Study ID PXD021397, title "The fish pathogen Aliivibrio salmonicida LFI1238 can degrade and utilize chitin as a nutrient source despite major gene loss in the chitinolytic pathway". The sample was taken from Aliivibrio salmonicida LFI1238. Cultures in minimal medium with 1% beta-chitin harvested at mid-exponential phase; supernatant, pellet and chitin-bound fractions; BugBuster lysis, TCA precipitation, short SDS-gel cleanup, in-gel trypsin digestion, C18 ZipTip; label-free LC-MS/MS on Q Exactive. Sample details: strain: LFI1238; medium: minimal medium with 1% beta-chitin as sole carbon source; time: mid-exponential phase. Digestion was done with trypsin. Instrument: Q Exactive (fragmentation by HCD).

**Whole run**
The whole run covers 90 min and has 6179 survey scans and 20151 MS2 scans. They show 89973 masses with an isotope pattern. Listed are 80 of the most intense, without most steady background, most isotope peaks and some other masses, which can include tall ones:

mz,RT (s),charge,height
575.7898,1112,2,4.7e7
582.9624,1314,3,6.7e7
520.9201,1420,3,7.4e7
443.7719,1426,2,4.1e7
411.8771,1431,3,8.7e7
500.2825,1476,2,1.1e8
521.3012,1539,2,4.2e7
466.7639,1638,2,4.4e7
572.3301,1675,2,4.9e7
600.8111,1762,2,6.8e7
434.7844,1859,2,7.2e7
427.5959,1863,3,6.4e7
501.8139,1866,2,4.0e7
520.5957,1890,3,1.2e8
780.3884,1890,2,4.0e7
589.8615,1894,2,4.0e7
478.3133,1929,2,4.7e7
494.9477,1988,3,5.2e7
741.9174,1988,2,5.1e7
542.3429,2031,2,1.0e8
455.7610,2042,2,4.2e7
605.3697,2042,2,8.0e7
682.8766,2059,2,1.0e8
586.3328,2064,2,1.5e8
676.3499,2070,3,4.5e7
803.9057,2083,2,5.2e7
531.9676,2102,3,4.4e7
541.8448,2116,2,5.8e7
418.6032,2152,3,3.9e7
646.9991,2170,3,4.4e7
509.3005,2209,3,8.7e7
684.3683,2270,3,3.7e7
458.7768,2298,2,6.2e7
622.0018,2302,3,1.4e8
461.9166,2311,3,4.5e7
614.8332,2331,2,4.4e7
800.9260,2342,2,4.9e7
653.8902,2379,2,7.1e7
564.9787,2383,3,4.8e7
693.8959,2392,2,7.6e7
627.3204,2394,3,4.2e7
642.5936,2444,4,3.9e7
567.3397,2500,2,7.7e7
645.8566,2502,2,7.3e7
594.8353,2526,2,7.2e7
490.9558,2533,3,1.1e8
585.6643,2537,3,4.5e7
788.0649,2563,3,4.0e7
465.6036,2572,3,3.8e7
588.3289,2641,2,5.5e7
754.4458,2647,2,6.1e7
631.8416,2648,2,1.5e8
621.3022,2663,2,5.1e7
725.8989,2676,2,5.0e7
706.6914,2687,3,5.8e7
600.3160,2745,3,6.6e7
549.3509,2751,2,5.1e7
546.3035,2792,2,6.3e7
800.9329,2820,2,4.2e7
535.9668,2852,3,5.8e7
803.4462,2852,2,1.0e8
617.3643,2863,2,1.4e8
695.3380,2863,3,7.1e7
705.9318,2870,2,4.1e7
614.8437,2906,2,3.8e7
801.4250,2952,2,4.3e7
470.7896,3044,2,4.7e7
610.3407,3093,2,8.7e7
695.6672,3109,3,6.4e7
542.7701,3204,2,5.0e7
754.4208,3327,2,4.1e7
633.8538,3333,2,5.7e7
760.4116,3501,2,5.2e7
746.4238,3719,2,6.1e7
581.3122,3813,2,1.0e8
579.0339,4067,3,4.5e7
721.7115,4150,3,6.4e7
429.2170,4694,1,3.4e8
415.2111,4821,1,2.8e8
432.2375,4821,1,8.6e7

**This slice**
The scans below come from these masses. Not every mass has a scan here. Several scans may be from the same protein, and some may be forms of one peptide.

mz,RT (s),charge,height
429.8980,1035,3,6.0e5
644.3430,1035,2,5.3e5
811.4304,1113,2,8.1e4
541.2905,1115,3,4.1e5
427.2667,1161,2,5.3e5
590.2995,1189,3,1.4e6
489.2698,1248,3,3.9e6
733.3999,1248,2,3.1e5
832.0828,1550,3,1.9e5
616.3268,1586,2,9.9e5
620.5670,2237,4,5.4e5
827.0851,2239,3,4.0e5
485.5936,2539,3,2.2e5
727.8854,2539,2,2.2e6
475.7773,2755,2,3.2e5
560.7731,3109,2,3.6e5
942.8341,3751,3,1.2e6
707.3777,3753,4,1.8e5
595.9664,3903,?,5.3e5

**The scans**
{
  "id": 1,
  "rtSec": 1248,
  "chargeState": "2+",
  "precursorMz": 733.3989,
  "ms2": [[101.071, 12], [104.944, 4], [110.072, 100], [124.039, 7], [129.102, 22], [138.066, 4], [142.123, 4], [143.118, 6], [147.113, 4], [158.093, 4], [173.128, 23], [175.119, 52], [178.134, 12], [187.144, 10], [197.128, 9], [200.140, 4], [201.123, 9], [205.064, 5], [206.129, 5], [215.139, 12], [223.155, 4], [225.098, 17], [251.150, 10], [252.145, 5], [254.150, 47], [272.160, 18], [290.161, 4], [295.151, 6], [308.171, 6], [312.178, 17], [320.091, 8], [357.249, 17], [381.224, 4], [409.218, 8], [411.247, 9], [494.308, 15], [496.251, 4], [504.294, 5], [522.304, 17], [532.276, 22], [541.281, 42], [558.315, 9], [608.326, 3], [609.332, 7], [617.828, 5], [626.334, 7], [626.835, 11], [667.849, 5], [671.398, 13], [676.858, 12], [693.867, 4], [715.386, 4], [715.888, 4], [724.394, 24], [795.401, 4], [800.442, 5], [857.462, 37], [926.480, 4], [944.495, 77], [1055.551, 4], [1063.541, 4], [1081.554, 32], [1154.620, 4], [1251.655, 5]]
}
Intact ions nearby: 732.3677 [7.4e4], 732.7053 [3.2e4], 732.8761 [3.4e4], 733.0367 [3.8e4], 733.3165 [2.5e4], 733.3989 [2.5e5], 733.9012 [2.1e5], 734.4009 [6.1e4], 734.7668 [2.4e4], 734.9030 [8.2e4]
Proposed sequence: LTGLHSGELFVHR
Posterior probability: 99%
Source protein: Carbonic anhydrase (can, B6ELE8)
Peak annotations: 110.072 = immonium H, 158.093 = y1-NH3+, 175.119 = y1+, 187.144 = a2+, 197.128 = b2-H2O+, 215.139 = b2+, 223.155 = int LH-CO, 225.098 = int HS, 251.150 = int LH, 254.150 = b3-H2O+, 272.160 = b3+, 295.151 = y2-NH3+, 308.171 = int GLH, 312.178 = y2+, 409.218 = int TGLH, 411.247 = y3+, 494.308 = a5+, 504.294 = b5-H2O+, 522.304 = b5+, 532.276 = y9-H2O++, 541.281 = y9++, 558.315 = y4+, 609.332 = b6+, 626.334 = y11++, 667.849 = y12-H2O++, 671.398 = y5+, 676.858 = y12++, 724.394 = precursor-H2O++, 795.401 = b8+, 800.442 = y6+, 857.462 = y7+, 926.480 = y8-H2O+, 944.495 = y8+, 1055.551 = b10+, 1063.541 = y9-H2O+, 1081.554 = y9+, 1154.620 = b11+, 1251.655 = y11+

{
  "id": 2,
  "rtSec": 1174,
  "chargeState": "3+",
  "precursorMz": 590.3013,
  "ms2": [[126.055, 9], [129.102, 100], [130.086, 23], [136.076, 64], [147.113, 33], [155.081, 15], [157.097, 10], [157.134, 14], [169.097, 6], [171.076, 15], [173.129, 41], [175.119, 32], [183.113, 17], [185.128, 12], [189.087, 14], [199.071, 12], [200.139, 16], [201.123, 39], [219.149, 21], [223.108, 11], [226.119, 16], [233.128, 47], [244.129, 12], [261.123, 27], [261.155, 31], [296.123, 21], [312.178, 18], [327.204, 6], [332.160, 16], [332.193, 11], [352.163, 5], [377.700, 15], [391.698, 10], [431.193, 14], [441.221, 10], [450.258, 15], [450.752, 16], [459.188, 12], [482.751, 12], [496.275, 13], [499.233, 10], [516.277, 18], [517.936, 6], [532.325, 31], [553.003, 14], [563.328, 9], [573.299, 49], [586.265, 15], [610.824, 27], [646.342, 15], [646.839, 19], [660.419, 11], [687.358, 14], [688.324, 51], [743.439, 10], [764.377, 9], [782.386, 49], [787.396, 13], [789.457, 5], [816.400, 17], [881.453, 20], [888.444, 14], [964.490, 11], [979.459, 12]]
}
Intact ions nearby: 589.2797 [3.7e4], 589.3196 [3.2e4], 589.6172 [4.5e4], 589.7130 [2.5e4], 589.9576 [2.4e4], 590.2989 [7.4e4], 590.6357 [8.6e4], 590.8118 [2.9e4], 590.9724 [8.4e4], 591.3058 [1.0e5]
Proposed sequence: M(+15.99)TIHSPVVTVDGPSGAGK
Posterior probability: 98%
Source protein: Cytidylate kinase (cmk, B6EIX9)
Peak annotations: 129.102 = y1-H2O+, 130.086 = y1-NH3+, 147.113 = y1+, 332.193 = y4+, 391.698 = b7++, 482.751 = b9-H2O++, 499.233 = b4+, 516.277 = y6+, 573.299 = y7+, 586.265 = b5+, 688.324 = y8+, 764.377 = b7-H2O+, 782.386 = b7+, 787.396 = y9+, 881.453 = b8+, 888.444 = y10+, 964.490 = b9-H2O+

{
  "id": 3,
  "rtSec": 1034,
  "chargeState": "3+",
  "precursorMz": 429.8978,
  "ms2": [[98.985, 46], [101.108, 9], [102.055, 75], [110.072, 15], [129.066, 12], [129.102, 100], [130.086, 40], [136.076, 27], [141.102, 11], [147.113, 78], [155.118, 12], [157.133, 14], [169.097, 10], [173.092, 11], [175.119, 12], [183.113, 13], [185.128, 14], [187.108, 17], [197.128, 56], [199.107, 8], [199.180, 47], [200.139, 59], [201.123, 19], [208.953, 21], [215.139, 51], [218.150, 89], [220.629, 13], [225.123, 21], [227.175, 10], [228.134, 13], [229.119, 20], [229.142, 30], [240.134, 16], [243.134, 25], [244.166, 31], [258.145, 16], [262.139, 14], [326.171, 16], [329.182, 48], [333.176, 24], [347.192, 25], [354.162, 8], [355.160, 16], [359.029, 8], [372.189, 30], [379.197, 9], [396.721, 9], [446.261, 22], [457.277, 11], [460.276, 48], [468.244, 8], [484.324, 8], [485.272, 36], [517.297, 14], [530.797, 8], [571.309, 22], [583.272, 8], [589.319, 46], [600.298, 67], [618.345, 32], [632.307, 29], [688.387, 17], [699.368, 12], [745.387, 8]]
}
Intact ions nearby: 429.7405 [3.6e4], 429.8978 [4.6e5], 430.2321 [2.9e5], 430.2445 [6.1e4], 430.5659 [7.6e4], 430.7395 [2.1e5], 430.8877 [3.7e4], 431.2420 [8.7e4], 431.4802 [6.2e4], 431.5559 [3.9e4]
Proposed sequence: KENIDVEIEAK
Posterior probability: 99%
Source protein: PTS system, Lactose/Cellobiose specific IIB subunit (VSAL_I1659, B6EMG0)
Peak annotations: 101.108 = a1+, 102.055 = immonium E, 129.102 = y1-H2O+, 130.086 = y1-NH3+, 147.113 = y1+, 200.139 = y2-H2O+, 201.123 = y2-NH3+, 218.150 = y2+, 240.134 = b2-H2O+, 258.145 = b2+, 329.182 = y3-H2O+, 347.192 = y3+, 355.160 = b3-NH3+, 372.189 = b3+, 457.277 = a4+, 460.276 = y4+, 468.244 = b4-NH3+, 485.272 = b4+, 571.309 = y5-H2O+, 583.272 = b5-NH3+, 589.319 = y5+, 600.298 = b5+, 688.387 = y6+, 699.368 = b6+

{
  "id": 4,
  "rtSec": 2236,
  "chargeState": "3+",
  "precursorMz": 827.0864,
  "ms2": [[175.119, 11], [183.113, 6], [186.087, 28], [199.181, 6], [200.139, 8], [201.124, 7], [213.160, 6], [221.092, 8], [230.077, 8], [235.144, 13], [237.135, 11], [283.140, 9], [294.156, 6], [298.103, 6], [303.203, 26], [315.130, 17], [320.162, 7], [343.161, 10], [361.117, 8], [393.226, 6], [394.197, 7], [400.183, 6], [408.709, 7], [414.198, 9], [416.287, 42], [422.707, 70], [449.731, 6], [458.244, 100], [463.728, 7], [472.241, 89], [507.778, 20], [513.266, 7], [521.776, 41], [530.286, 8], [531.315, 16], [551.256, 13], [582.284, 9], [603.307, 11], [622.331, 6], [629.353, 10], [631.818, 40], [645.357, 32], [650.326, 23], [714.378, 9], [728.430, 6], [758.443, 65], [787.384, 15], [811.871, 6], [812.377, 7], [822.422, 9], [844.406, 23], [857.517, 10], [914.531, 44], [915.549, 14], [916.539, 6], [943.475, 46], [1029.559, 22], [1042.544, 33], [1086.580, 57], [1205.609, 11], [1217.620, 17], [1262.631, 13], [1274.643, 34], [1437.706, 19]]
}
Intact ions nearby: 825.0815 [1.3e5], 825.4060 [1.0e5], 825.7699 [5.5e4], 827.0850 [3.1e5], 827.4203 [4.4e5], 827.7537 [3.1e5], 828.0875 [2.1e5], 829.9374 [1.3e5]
Proposed sequence: GQEVHVHGVVYGMGDGVLNDLGVK
Posterior probability: 99%
Source protein: Carbonic anhydrase (can, B6ELE8)
Peak annotations: 186.087 = b2+, 213.160 = int VL, 221.092 = int YG, 230.077 = int ND, 237.135 = int VH, 294.156 = int VHG, 298.103 = b3-NH3+, 303.203 = y3+, 315.130 = b3+, 320.162 = int VYG, 343.161 = int LND, 361.117 = int GMGD, 393.226 = int VHGV, 394.197 = b7++, 400.183 = int NDLG, 414.198 = b4+, 416.287 = y4+, 422.707 = b8++, 463.728 = b9-NH3++, 472.241 = b9++, 513.266 = b10-NH3++, 521.776 = b10++, 531.315 = y5+, 551.256 = b5+, 603.307 = b11++, 622.331 = a6+, 631.818 = b12++, 645.357 = y6+, 650.326 = b6+, 758.443 = y7+, 787.384 = b7+, 811.871 = b16++, 812.377 = b16++ isotope, 844.406 = b8+, 857.517 = y8+, 914.531 = y9+, 943.475 = b9+, 1029.559 = y10+, 1042.544 = b10+, 1086.580 = y11+, 1205.609 = b11+, 1217.620 = y12+, 1262.631 = b12+, 1274.643 = y13+, 1437.706 = y14+

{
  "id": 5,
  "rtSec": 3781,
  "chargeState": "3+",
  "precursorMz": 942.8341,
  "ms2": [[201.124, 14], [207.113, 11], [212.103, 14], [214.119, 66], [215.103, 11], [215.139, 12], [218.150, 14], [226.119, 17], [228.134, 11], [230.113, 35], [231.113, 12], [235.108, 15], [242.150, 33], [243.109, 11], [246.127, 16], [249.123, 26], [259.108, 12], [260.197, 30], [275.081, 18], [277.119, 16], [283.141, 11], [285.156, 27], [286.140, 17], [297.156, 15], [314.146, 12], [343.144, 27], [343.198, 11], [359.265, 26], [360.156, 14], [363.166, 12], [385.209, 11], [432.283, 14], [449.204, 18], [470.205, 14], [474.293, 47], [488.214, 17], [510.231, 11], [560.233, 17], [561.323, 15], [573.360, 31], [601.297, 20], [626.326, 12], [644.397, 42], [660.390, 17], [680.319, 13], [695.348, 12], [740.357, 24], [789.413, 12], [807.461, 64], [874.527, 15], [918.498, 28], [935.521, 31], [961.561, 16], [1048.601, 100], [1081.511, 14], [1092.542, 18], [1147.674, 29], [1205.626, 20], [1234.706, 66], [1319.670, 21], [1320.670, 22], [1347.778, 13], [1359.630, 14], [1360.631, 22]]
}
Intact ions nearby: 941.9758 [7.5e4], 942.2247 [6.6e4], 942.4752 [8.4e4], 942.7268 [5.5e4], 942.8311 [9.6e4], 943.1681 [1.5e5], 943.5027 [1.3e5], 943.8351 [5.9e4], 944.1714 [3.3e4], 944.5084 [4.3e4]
Proposed sequence: NVANQVIHTDLNC(+57.02)LSVLQYAVDVLK
Posterior probability: 99%
Source protein: Carbonic anhydrase (can, B6ELE8)
Peak annotations: 201.124 = int LS, 207.113 = int YA-CO, 214.119 = b2+, 215.103 = int VD, 228.134 = int QV, 235.108 = int YA, 242.150 = int LQ, 243.109 = int NQ, 260.197 = y2+, 275.081 = int NC(+57.02), 285.156 = b3+, 286.140 = int AVD, 314.146 = int ANQ, 359.265 = y3+, 363.166 = int QYA, 385.209 = int AVDV, 449.204 = int YAVD, 474.293 = y4+, 510.231 = b5-NH3+, 573.360 = y5+, 626.326 = b6+, 644.397 = y6+, 740.357 = b13++, 807.461 = y7+, 918.498 = y8-NH3+, 935.521 = y8+, 1048.601 = y9+, 1092.542 = b10+, 1147.674 = y10+, 1205.626 = b11+, 1234.706 = y11+, 1319.670 = b12+, 1320.670 = b12+ isotope, 1347.778 = y12+

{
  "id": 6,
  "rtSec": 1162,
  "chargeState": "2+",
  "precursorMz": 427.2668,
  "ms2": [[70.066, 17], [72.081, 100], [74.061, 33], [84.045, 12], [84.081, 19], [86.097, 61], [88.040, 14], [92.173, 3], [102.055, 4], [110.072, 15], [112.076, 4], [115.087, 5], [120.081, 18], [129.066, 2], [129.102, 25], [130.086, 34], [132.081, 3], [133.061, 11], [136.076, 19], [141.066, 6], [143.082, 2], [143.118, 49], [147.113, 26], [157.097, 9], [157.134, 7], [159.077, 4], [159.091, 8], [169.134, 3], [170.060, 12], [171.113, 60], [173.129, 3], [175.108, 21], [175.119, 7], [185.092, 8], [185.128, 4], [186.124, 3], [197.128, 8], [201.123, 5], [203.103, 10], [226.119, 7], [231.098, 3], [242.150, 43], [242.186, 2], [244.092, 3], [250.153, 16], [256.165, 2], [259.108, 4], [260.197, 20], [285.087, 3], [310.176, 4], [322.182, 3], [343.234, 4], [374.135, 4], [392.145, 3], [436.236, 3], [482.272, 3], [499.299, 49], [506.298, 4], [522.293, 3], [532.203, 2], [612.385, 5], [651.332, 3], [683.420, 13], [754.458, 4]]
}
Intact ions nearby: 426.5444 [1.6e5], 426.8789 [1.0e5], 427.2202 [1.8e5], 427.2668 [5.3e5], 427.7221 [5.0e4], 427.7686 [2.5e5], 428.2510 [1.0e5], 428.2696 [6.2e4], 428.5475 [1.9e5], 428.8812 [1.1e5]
Proposed sequence: VAALPQVR
Posterior probability: 99%
Source protein: Cytidylate kinase (cmk, B6EIX9)
Peak annotations: 70.066 = immonium P, 72.081 = immonium V, 84.045 = immonium Q-NH3, 86.097 = immonium L/I, 115.087 = int AA-CO, 143.082 = int AA, 143.118 = a2+, 157.134 = int AL-CO, 171.113 = b2+, 175.119 = y1+, 185.128 = int AL, 226.119 = int PQ, 242.150 = b3+, 250.153 = y4++, 256.165 = int AAL, 482.272 = y4-NH3+, 499.299 = y4+, 612.385 = y5+, 683.420 = y6+, 754.458 = y7+

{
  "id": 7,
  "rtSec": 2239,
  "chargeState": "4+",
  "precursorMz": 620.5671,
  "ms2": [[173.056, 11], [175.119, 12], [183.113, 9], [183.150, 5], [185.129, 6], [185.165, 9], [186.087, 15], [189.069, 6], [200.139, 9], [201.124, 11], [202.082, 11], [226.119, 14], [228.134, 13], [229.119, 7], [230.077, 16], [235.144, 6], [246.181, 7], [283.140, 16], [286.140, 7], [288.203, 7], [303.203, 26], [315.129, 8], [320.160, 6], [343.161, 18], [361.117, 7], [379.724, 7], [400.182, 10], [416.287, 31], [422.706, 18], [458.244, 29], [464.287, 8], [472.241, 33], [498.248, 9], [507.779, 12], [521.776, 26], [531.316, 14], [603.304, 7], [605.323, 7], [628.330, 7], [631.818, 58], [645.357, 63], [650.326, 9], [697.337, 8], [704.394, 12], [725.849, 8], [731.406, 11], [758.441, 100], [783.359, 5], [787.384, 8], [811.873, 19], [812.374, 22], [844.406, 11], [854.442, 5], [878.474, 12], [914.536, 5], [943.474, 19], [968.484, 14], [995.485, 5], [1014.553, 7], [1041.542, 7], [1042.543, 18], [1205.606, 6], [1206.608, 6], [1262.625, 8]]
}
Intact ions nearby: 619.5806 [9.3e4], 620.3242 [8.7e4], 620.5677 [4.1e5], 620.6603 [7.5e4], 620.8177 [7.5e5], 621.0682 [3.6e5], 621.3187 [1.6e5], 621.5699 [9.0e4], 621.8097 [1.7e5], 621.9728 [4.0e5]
The same neutral mass as scan 4, in a different charge state and at about the same time. The peaks in common include that scan's b12++, b16++, y3+, y4+, y5+, y6+, y7+ and y9+.
Proposed sequence: GQEVHVHGVVYGMGDGVLNDLGVK
Posterior probability: 99%
Source protein: Carbonic anhydrase (can, B6ELE8)
Peak annotations: 173.056 = int GD, 186.087 = b2+, 189.069 = int GM, 200.139 = int LN-CO, 201.124 = int EV-CO, 202.082 = int ND-CO, 228.134 = int LN, 229.119 = int EV, 230.077 = int ND, 246.181 = y2+, 286.140 = int DLG, 303.203 = y3+, 315.129 = b3+, 320.160 = int VYG, 343.161 = int LND, 361.117 = int GMGD, 379.724 = y7++, 400.182 = int NDLG, 416.287 = y4+, 422.706 = b8++, 472.241 = b9++, 521.776 = b10++, 531.316 = y5+, 603.304 = b11++, 628.330 = y6-NH3+, 631.818 = b12++, 645.357 = y6+, 650.326 = b6+, 697.337 = b13++, 725.849 = b14++, 758.441 = y7+, 783.359 = b15++, 787.384 = b7+, 811.873 = b16++, 812.374 = b16++ isotope, 844.406 = b8+, 914.536 = y9+, 943.474 = b9+, 1014.553 = a10+, 1042.543 = b10+, 1205.606 = b11+, 1206.608 = b11+ isotope, 1262.625 = b12+

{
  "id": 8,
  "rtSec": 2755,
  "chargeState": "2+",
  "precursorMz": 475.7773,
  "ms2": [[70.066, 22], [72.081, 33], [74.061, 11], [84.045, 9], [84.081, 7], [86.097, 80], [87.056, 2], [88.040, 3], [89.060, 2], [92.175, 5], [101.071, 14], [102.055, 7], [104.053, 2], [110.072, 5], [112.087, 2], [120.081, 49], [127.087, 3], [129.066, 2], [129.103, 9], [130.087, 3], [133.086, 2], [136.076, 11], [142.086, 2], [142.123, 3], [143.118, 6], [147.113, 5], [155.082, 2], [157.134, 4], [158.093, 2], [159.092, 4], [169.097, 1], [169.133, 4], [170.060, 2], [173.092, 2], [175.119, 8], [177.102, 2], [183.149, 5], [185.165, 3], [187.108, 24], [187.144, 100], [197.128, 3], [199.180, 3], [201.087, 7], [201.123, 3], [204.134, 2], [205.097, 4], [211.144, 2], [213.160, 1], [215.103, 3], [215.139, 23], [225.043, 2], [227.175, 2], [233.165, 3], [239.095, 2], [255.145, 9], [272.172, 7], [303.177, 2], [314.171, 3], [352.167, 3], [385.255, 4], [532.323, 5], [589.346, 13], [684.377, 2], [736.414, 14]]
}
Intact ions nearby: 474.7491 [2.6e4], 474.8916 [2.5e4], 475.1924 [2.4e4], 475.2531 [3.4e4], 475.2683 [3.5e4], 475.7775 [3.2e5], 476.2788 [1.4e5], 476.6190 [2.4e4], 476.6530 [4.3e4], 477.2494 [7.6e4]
Proposed sequence: TLFGFLPR
Posterior probability: 99%
Source protein: Carbonic anhydrase (can, B6ELE8)
Peak annotations: 70.066 = immonium P, 74.061 = a1+, 86.097 = immonium L/I, 112.087 = immonium R-NH3, 120.081 = immonium F, 158.093 = y1-NH3+, 175.119 = y1+, 177.102 = int FG-CO, 183.149 = int LP-CO, 187.144 = a2+, 197.128 = b2-H2O+, 205.097 = int FG, 211.144 = int LP, 215.139 = b2+, 255.145 = y2-NH3+, 272.172 = y2+, 352.167 = int FGF, 385.255 = y3+, 532.323 = y4+, 589.346 = y5+, 736.414 = y6+

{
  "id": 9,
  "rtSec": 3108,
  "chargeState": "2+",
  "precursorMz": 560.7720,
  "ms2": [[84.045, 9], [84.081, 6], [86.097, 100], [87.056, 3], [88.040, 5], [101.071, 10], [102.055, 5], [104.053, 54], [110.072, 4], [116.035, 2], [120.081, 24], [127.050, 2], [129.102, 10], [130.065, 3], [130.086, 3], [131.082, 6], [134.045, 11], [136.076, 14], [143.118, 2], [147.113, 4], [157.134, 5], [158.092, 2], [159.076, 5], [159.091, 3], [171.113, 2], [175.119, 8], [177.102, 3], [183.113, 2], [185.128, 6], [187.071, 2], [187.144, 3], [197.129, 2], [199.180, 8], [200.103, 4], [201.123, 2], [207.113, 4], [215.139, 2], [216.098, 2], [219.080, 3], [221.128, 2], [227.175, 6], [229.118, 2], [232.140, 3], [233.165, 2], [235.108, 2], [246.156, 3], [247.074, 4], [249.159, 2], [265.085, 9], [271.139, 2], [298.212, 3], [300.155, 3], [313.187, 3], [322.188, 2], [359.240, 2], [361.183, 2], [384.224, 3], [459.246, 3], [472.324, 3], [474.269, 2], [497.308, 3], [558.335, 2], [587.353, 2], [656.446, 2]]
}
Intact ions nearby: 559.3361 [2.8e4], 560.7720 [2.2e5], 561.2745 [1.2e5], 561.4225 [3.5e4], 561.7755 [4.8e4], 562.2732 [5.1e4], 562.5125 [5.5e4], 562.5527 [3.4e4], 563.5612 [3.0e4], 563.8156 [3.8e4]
Proposed sequence: ILAQALDMMD
Posterior probability: 99%
Source protein: PTS system, Lactose/Cellobiose specific IIB subunit (VSAL_I1659, B6EMG0)
Peak annotations: 84.045 = immonium Q-NH3, 86.097 = immonium L/I, 88.040 = immonium D, 101.071 = immonium Q, 104.053 = immonium M, 116.035 = y1-H2O+, 134.045 = y1+, 157.134 = int LA-CO, 185.128 = int LA, 199.180 = a2+, 200.103 = int AQ, 201.123 = int LD-CO, 227.175 = b2+, 229.118 = int LD, 247.074 = y2-H2O+, 265.085 = y2+, 271.139 = int AQA, 298.212 = b3+, 300.155 = int ALD, 313.187 = int LAQ, 384.224 = int LAQA, 497.308 = b5+

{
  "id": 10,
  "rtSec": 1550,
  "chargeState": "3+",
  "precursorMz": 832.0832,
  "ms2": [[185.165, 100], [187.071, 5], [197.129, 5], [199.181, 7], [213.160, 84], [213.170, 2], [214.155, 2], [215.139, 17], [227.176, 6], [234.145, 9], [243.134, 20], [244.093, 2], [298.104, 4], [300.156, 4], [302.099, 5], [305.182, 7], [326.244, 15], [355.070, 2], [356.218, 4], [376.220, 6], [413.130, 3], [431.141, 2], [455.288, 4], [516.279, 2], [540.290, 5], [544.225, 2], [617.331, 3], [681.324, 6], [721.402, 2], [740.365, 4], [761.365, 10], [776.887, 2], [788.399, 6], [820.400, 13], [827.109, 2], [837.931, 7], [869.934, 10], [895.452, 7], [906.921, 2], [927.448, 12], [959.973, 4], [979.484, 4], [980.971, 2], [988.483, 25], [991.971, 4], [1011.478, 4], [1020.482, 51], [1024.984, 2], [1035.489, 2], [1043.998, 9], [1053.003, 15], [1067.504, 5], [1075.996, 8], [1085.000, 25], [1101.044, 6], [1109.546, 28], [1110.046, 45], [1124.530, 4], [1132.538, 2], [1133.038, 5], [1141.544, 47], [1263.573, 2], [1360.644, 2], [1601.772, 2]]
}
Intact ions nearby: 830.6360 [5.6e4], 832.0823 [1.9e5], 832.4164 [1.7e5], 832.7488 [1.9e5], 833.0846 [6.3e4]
Proposed sequence: VILEGEDVSSELRKEETGM(+15.99)AASK
Posterior probability: 99%
Source protein: Cytidylate kinase (cmk, B6EIX9)
Peak annotations: 185.165 = a2+, 187.071 = int EG, 199.181 = int IL-CO, 213.160 = b2+, 215.139 = int LE-CO, 227.176 = int IL, 234.145 = y2+, 243.134 = int LE, 300.156 = int LEG, 302.099 = int GED, 305.182 = y3+, 326.244 = b3+, 356.218 = int ILE, 376.220 = y4+, 431.141 = int EGED, 455.288 = b4+, 516.279 = y6-CH4SO+, 681.324 = y7+, 761.365 = y21+++, 776.887 = y14++, 788.399 = y15-CH4SO++, 820.400 = y15++, 837.931 = y16-CH4SO++, 869.934 = y16++, 895.452 = y17-CH4SO++, 927.448 = y17++, 959.973 = y18-CH4SO++, 988.483 = y19-CH4SO++, 991.971 = y18++, 1011.478 = y19-H2O++, 1020.482 = y19++, 1053.003 = y20-CH4SO++, 1067.504 = y10+, 1075.996 = y20-H2O++, 1085.000 = y20++, 1109.546 = y21-CH4SO++, 1110.046 = y21-CH4SO++ isotope, 1132.538 = y21-H2O++, 1133.038 = y21-NH3++, 1141.544 = y21++

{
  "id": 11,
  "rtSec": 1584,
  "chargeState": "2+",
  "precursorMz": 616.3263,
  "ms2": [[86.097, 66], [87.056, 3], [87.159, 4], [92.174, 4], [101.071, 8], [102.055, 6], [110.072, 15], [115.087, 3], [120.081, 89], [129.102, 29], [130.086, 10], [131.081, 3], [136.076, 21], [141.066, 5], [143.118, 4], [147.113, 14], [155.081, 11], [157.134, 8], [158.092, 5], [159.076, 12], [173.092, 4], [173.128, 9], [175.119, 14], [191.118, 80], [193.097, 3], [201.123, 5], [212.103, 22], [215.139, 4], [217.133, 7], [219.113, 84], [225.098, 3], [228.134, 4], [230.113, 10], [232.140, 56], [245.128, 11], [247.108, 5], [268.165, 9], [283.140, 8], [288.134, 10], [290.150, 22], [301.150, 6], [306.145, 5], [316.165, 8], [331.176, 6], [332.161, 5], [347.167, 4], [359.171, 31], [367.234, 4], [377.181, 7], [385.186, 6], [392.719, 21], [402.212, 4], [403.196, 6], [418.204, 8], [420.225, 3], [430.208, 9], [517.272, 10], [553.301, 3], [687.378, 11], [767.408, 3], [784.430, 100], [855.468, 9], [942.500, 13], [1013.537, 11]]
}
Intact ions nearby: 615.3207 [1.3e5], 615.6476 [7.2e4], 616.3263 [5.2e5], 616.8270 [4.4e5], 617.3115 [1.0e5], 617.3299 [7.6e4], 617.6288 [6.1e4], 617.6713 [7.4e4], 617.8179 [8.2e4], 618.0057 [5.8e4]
Proposed sequence: AFASAPGLVADGR
Posterior probability: 99%
Source protein: Cytidylate kinase (cmk, B6EIX9)
Peak annotations: 86.097 = immonium L/I, 120.081 = immonium F, 131.081 = int AS-CO, 141.066 = int AS-H2O, 155.081 = int PG, 158.092 = y1-NH3+, 159.076 = int AS, 175.119 = y1+, 191.118 = a2+, 212.103 = int ASA-H2O, 219.113 = b2+, 230.113 = int ASA, 232.140 = y2+, 268.165 = int PGL, 288.134 = int FAS-H2O, 290.150 = b3+, 306.145 = int FAS, 347.167 = y3+, 359.171 = b4-H2O+, 367.234 = int PGLV, 377.181 = b4+, 392.719 = y8++, 418.204 = y4+, 430.208 = b5-H2O+, 517.272 = y5+, 553.301 = int PGLVAD, 687.378 = y7+, 767.408 = y8-NH3+, 784.430 = y8+, 855.468 = y9+, 942.500 = y10+, 1013.537 = y11+

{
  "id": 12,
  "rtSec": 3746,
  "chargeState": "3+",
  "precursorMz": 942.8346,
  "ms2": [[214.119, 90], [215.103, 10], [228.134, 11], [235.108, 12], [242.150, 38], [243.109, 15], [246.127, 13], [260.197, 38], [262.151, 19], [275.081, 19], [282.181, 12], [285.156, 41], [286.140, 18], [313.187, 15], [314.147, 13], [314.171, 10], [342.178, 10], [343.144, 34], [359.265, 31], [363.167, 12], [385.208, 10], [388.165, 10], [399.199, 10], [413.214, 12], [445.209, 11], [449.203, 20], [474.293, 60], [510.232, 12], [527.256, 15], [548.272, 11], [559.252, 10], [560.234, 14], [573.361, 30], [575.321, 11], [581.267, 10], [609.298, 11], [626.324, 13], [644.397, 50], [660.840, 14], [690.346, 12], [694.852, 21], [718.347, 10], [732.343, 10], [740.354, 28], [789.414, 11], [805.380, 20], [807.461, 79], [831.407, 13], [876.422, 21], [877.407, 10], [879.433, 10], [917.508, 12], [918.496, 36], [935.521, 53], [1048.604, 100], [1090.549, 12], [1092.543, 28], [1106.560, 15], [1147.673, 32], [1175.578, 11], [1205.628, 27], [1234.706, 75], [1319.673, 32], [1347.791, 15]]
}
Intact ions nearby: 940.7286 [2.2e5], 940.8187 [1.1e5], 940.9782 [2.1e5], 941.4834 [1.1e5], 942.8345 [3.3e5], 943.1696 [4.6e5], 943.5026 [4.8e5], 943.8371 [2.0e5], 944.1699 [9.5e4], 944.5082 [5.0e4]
The same precursor as scan 5. The peaks in common include scan 5's y5+, y6+, y7+, y8+, y9+, y10+, y11+ and y12+.
Proposed sequence: NVANQVIHTDLNC(+57.02)LSVLQYAVDVLK
Posterior probability: 99%
Source protein: Carbonic anhydrase (can, B6ELE8)
Peak annotations: 214.119 = b2+, 215.103 = int VD, 228.134 = int QV, 235.108 = int YA, 242.150 = int LQ, 243.109 = int NQ, 260.197 = y2+, 275.081 = int NC(+57.02), 285.156 = b3+, 286.140 = int AVD, 314.147 = int ANQ, 314.171 = int VDV, 342.178 = int NQV, 359.265 = y3+, 363.167 = int QYA, 385.208 = int AVDV, 388.165 = int LNC(+57.02), 399.199 = b4+, 413.214 = int VANQ, 449.203 = int YAVD, 474.293 = y4+, 510.232 = b5-NH3+, 527.256 = b5+, 573.361 = y5+, 609.298 = b6-NH3+, 626.324 = b6+, 644.397 = y6+, 740.354 = b13++, 807.461 = y7+, 831.407 = b15-H2O++, 917.508 = y8-H2O+, 918.496 = y8-NH3+, 935.521 = y8+, 1048.604 = y9+, 1092.543 = b10+, 1147.673 = y10+, 1205.628 = b11+, 1234.706 = y11+, 1319.673 = b12+, 1347.791 = y12+

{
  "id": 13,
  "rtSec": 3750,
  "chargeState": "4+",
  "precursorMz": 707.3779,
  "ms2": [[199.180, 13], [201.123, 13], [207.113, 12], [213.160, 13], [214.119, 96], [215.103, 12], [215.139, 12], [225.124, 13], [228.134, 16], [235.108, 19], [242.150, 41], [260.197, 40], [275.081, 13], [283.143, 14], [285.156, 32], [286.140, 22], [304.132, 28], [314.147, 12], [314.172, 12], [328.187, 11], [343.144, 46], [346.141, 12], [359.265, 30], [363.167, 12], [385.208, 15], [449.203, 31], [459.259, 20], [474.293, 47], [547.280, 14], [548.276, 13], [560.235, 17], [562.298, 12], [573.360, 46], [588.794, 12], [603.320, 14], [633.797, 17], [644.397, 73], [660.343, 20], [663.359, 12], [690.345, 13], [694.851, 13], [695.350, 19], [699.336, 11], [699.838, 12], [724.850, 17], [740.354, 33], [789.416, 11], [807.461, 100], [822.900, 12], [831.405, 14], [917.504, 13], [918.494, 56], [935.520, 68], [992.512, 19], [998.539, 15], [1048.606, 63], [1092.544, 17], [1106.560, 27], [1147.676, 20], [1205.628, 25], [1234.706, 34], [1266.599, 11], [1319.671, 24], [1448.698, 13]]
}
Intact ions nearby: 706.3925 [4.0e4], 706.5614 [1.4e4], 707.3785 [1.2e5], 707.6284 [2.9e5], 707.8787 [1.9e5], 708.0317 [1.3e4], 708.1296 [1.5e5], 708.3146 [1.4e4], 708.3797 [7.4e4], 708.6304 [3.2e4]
The same neutral mass as scan 12, in a different charge state and at about the same time. The peaks in common include that scan's y4+, y5+, y6+, y7+, y8+, y9+, y10+ and y11+.
Proposed sequence: NVANQVIHTDLNC(+57.02)LSVLQYAVDVLK
Posterior probability: 99%
Source protein: Carbonic anhydrase (can, B6ELE8)
Peak annotations: 201.123 = int LS, 207.113 = int YA-CO, 213.160 = int VI, 214.119 = b2+, 215.103 = int VD, 228.134 = int QV, 235.108 = int YA, 242.150 = int LQ, 260.197 = y2+, 275.081 = int NC(+57.02), 285.156 = b3+, 286.140 = int AVD, 314.147 = int ANQ, 314.172 = int VDV, 328.187 = int DVL, 359.265 = y3+, 363.167 = int QYA, 385.208 = int AVDV, 449.203 = int YAVD, 459.259 = y8-H2O++, 474.293 = y4+, 573.360 = y5+, 603.320 = b11++, 644.397 = y6+, 660.343 = b12++, 740.354 = b13++, 807.461 = y7+, 831.405 = b15-H2O++, 917.504 = y8-H2O+, 918.494 = y8-NH3+, 935.520 = y8+, 1048.606 = y9+, 1092.544 = b10+, 1147.676 = y10+, 1205.628 = b11+, 1234.706 = y11+, 1319.671 = b12+

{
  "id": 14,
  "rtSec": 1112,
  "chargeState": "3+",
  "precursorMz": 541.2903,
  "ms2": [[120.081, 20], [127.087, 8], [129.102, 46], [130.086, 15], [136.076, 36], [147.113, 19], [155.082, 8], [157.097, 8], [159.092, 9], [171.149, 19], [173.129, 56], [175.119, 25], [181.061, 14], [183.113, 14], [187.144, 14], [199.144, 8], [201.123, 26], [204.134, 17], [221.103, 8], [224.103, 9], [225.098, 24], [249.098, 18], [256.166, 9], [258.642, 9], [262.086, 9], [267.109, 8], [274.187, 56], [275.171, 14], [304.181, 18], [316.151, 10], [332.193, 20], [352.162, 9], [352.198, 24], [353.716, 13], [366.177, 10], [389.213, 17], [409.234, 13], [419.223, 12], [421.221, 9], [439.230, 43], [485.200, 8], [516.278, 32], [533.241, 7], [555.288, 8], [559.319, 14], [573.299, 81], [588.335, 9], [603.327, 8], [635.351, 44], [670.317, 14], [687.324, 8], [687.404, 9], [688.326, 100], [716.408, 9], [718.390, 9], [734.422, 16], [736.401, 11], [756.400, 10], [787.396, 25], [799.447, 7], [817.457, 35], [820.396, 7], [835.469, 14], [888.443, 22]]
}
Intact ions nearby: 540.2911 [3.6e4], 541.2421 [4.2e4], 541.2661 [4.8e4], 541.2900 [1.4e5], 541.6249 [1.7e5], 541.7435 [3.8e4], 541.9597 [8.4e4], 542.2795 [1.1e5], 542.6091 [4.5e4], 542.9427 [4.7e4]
Against scan 2, the neutral mass is about 147.03 Da lighter. Shared peaks include scan 2's y1+, y4+, y6+, y7+, y8+, y9+ and y10+. Moved by the same mass: that scan's b4+ to 352.198 (b3+ here), b5+ to 439.230 (b4+ here), b7+ to 635.351 (b6+ here), b8+ to 734.422 (b7+ here).
Proposed sequence: TIHSPVVTVDGPSGAGK
Posterior probability: 99%
Source protein: Cytidylate kinase (cmk, B6EIX9)
Peak annotations: 127.087 = int GP-CO, 129.102 = y1-H2O+, 130.086 = y1-NH3+, 147.113 = y1+, 155.082 = int GP, 171.149 = int VV-CO, 173.129 = int VT-CO, 183.113 = int VT-H2O, 187.144 = a2+, 199.144 = int VV, 201.123 = int VT, 204.134 = y2+, 225.098 = int HS, 258.642 = y6++, 275.171 = y3+, 316.151 = int TVD, 332.193 = y4+, 352.198 = b3+, 409.234 = b8-H2O++, 419.223 = y5+, 421.221 = b4-H2O+, 439.230 = b4+, 516.278 = y6+, 555.288 = y7-H2O+, 573.299 = y7+, 635.351 = b6+, 670.317 = y8-H2O+, 688.326 = y8+, 716.408 = b7-H2O+, 734.422 = b7+, 787.396 = y9+, 817.457 = b8-H2O+, 835.469 = b8+, 888.443 = y10+

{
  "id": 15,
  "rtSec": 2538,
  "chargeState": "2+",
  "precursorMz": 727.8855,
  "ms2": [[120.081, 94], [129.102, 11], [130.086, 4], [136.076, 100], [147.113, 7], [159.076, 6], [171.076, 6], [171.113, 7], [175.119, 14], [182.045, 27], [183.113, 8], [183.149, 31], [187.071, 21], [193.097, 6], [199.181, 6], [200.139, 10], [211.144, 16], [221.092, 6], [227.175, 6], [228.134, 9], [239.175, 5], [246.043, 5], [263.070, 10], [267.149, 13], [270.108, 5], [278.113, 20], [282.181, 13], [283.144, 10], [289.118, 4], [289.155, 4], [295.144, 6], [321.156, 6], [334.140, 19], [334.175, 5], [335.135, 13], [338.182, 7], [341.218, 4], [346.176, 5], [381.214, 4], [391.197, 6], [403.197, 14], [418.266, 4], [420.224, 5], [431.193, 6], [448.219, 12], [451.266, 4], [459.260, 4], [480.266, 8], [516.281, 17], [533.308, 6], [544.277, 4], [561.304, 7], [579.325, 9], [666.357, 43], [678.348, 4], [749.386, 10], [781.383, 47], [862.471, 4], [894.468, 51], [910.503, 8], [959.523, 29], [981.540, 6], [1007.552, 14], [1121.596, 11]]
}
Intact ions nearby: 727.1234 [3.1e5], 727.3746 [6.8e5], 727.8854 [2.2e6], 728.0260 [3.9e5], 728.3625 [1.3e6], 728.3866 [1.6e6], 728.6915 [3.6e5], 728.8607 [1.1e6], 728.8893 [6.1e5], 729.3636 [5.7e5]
Proposed sequence: LGYNLLDSGAIYR
Posterior probability: 99%
Source protein: Cytidylate kinase (cmk, B6EIX9)
Peak annotations: 136.076 = immonium Y, 171.113 = b2+, 175.119 = y1+, 321.156 = y2-NH3+, 334.175 = b3+, 335.135 = int GYN, 338.182 = y2+, 341.218 = int NLL, 391.197 = y7++, 420.224 = a4+, 431.193 = b4-NH3+, 448.219 = b4+, 451.266 = y3+, 533.308 = a5+, 544.277 = b5-NH3+, 561.304 = b5+, 579.325 = y5+, 666.357 = y6+, 781.383 = y7+, 894.468 = y8+, 1007.552 = y9+, 1121.596 = y10+

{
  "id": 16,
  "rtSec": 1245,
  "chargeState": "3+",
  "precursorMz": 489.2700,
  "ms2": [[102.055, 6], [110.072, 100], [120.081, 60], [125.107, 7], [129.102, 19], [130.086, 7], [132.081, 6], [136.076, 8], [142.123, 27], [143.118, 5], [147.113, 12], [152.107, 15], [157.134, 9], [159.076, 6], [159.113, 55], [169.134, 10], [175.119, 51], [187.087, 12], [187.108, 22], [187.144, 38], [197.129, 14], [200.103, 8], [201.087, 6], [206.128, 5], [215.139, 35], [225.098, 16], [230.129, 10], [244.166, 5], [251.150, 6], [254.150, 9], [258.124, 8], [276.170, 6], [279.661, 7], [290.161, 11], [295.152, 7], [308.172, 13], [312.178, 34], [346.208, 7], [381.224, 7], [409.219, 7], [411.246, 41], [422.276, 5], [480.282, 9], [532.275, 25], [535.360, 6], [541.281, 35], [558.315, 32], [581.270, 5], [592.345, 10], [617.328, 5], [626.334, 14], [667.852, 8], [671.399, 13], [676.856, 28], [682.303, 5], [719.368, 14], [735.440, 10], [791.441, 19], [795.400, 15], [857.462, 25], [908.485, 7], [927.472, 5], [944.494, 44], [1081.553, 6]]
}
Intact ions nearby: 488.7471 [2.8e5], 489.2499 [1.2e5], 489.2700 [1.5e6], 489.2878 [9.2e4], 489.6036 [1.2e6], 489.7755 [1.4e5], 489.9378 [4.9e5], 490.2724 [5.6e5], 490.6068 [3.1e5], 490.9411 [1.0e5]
The same neutral mass as scan 1, at another charge and at about the same time. The peaks in common include that scan's y4+, y5+, y7+, y8+, y9+, y9++, y11++ and y12++.
Proposed sequence: LTGLHSGELFVHR
Posterior probability: 99%
Source protein: Carbonic anhydrase (can, B6ELE8)
Peak annotations: 102.055 = immonium E, 110.072 = immonium H, 120.081 = immonium F, 159.076 = int TG, 175.119 = y1+, 187.144 = a2+, 197.129 = b2-H2O+, 206.128 = y3++, 215.139 = b2+, 225.098 = int HS, 244.166 = a3+, 251.150 = int LH, 254.150 = b3-H2O+, 279.661 = y4++, 295.152 = y2-NH3+, 308.172 = int GLH, 312.178 = y2+, 409.219 = int TGLH, 411.246 = y3+, 532.275 = y9-H2O++, 541.281 = y9++, 558.315 = y4+, 617.328 = y11-H2O++, 626.334 = y11++, 667.852 = y12-H2O++, 671.399 = y5+, 676.856 = y12++, 795.400 = b8+, 857.462 = y7+, 908.485 = b9+, 927.472 = y8-NH3+, 944.494 = y8+, 1081.553 = y9+

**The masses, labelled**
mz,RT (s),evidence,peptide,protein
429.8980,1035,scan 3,KENIDVEIEAK,"PTS system, Lactose/Cellobiose specific IIB subunit (B6EMG0)"
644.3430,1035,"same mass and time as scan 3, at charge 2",KENIDVEIEAK,"PTS system, Lactose/Cellobiose specific IIB subunit (B6EMG0)"
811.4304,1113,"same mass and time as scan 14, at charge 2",TIHSPVVTVDGPSGAGK,cmk
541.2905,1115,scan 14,TIHSPVVTVDGPSGAGK,cmk
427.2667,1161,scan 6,VAALPQVR,cmk
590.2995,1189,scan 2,M(+15.99)TIHSPVVTVDGPSGAGK,cmk
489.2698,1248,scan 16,LTGLHSGELFVHR,can
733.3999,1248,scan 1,LTGLHSGELFVHR,can
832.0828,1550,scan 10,VILEGEDVSSELRKEETGM(+15.99)AASK,cmk
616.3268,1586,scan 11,AFASAPGLVADGR,cmk
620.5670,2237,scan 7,GQEVHVHGVVYGMGDGVLNDLGVK,can
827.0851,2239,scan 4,GQEVHVHGVVYGMGDGVLNDLGVK,can
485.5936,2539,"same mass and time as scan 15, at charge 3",LGYNLLDSGAIYR,cmk
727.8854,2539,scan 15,LGYNLLDSGAIYR,cmk
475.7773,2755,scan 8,TLFGFLPR,can
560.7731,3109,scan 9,ILAQALDMMD,"PTS system, Lactose/Cellobiose specific IIB subunit (B6EMG0)"
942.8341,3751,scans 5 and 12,NVANQVIHTDLNC(+57.02)LSVLQYAVDVLK,can
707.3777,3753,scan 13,NVANQVIHTDLNC(+57.02)LSVLQYAVDVLK,can
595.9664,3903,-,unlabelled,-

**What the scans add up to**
- Scans 1, 4, 5, 7, 8, 12, 13 and 16: 4 peptides of Carbonic anhydrase (can, B6ELE8). These scans cover residues 52-89, 132-139 and 171-194 of its 219 residues.
- Scans 2, 6, 10, 11, 14 and 15: 6 peptides of Cytidylate kinase (cmk, B6EIX9). These scans cover residues 1-18, 29-41, 80-110 and 119-131 of its 224 residues.
- Scans 3 and 9: 2 peptides of PTS system, Lactose/Cellobiose specific IIB subunit (VSAL_I1659, B6EMG0). These scans cover residues 27-37 and 92-101 of its 101 residues.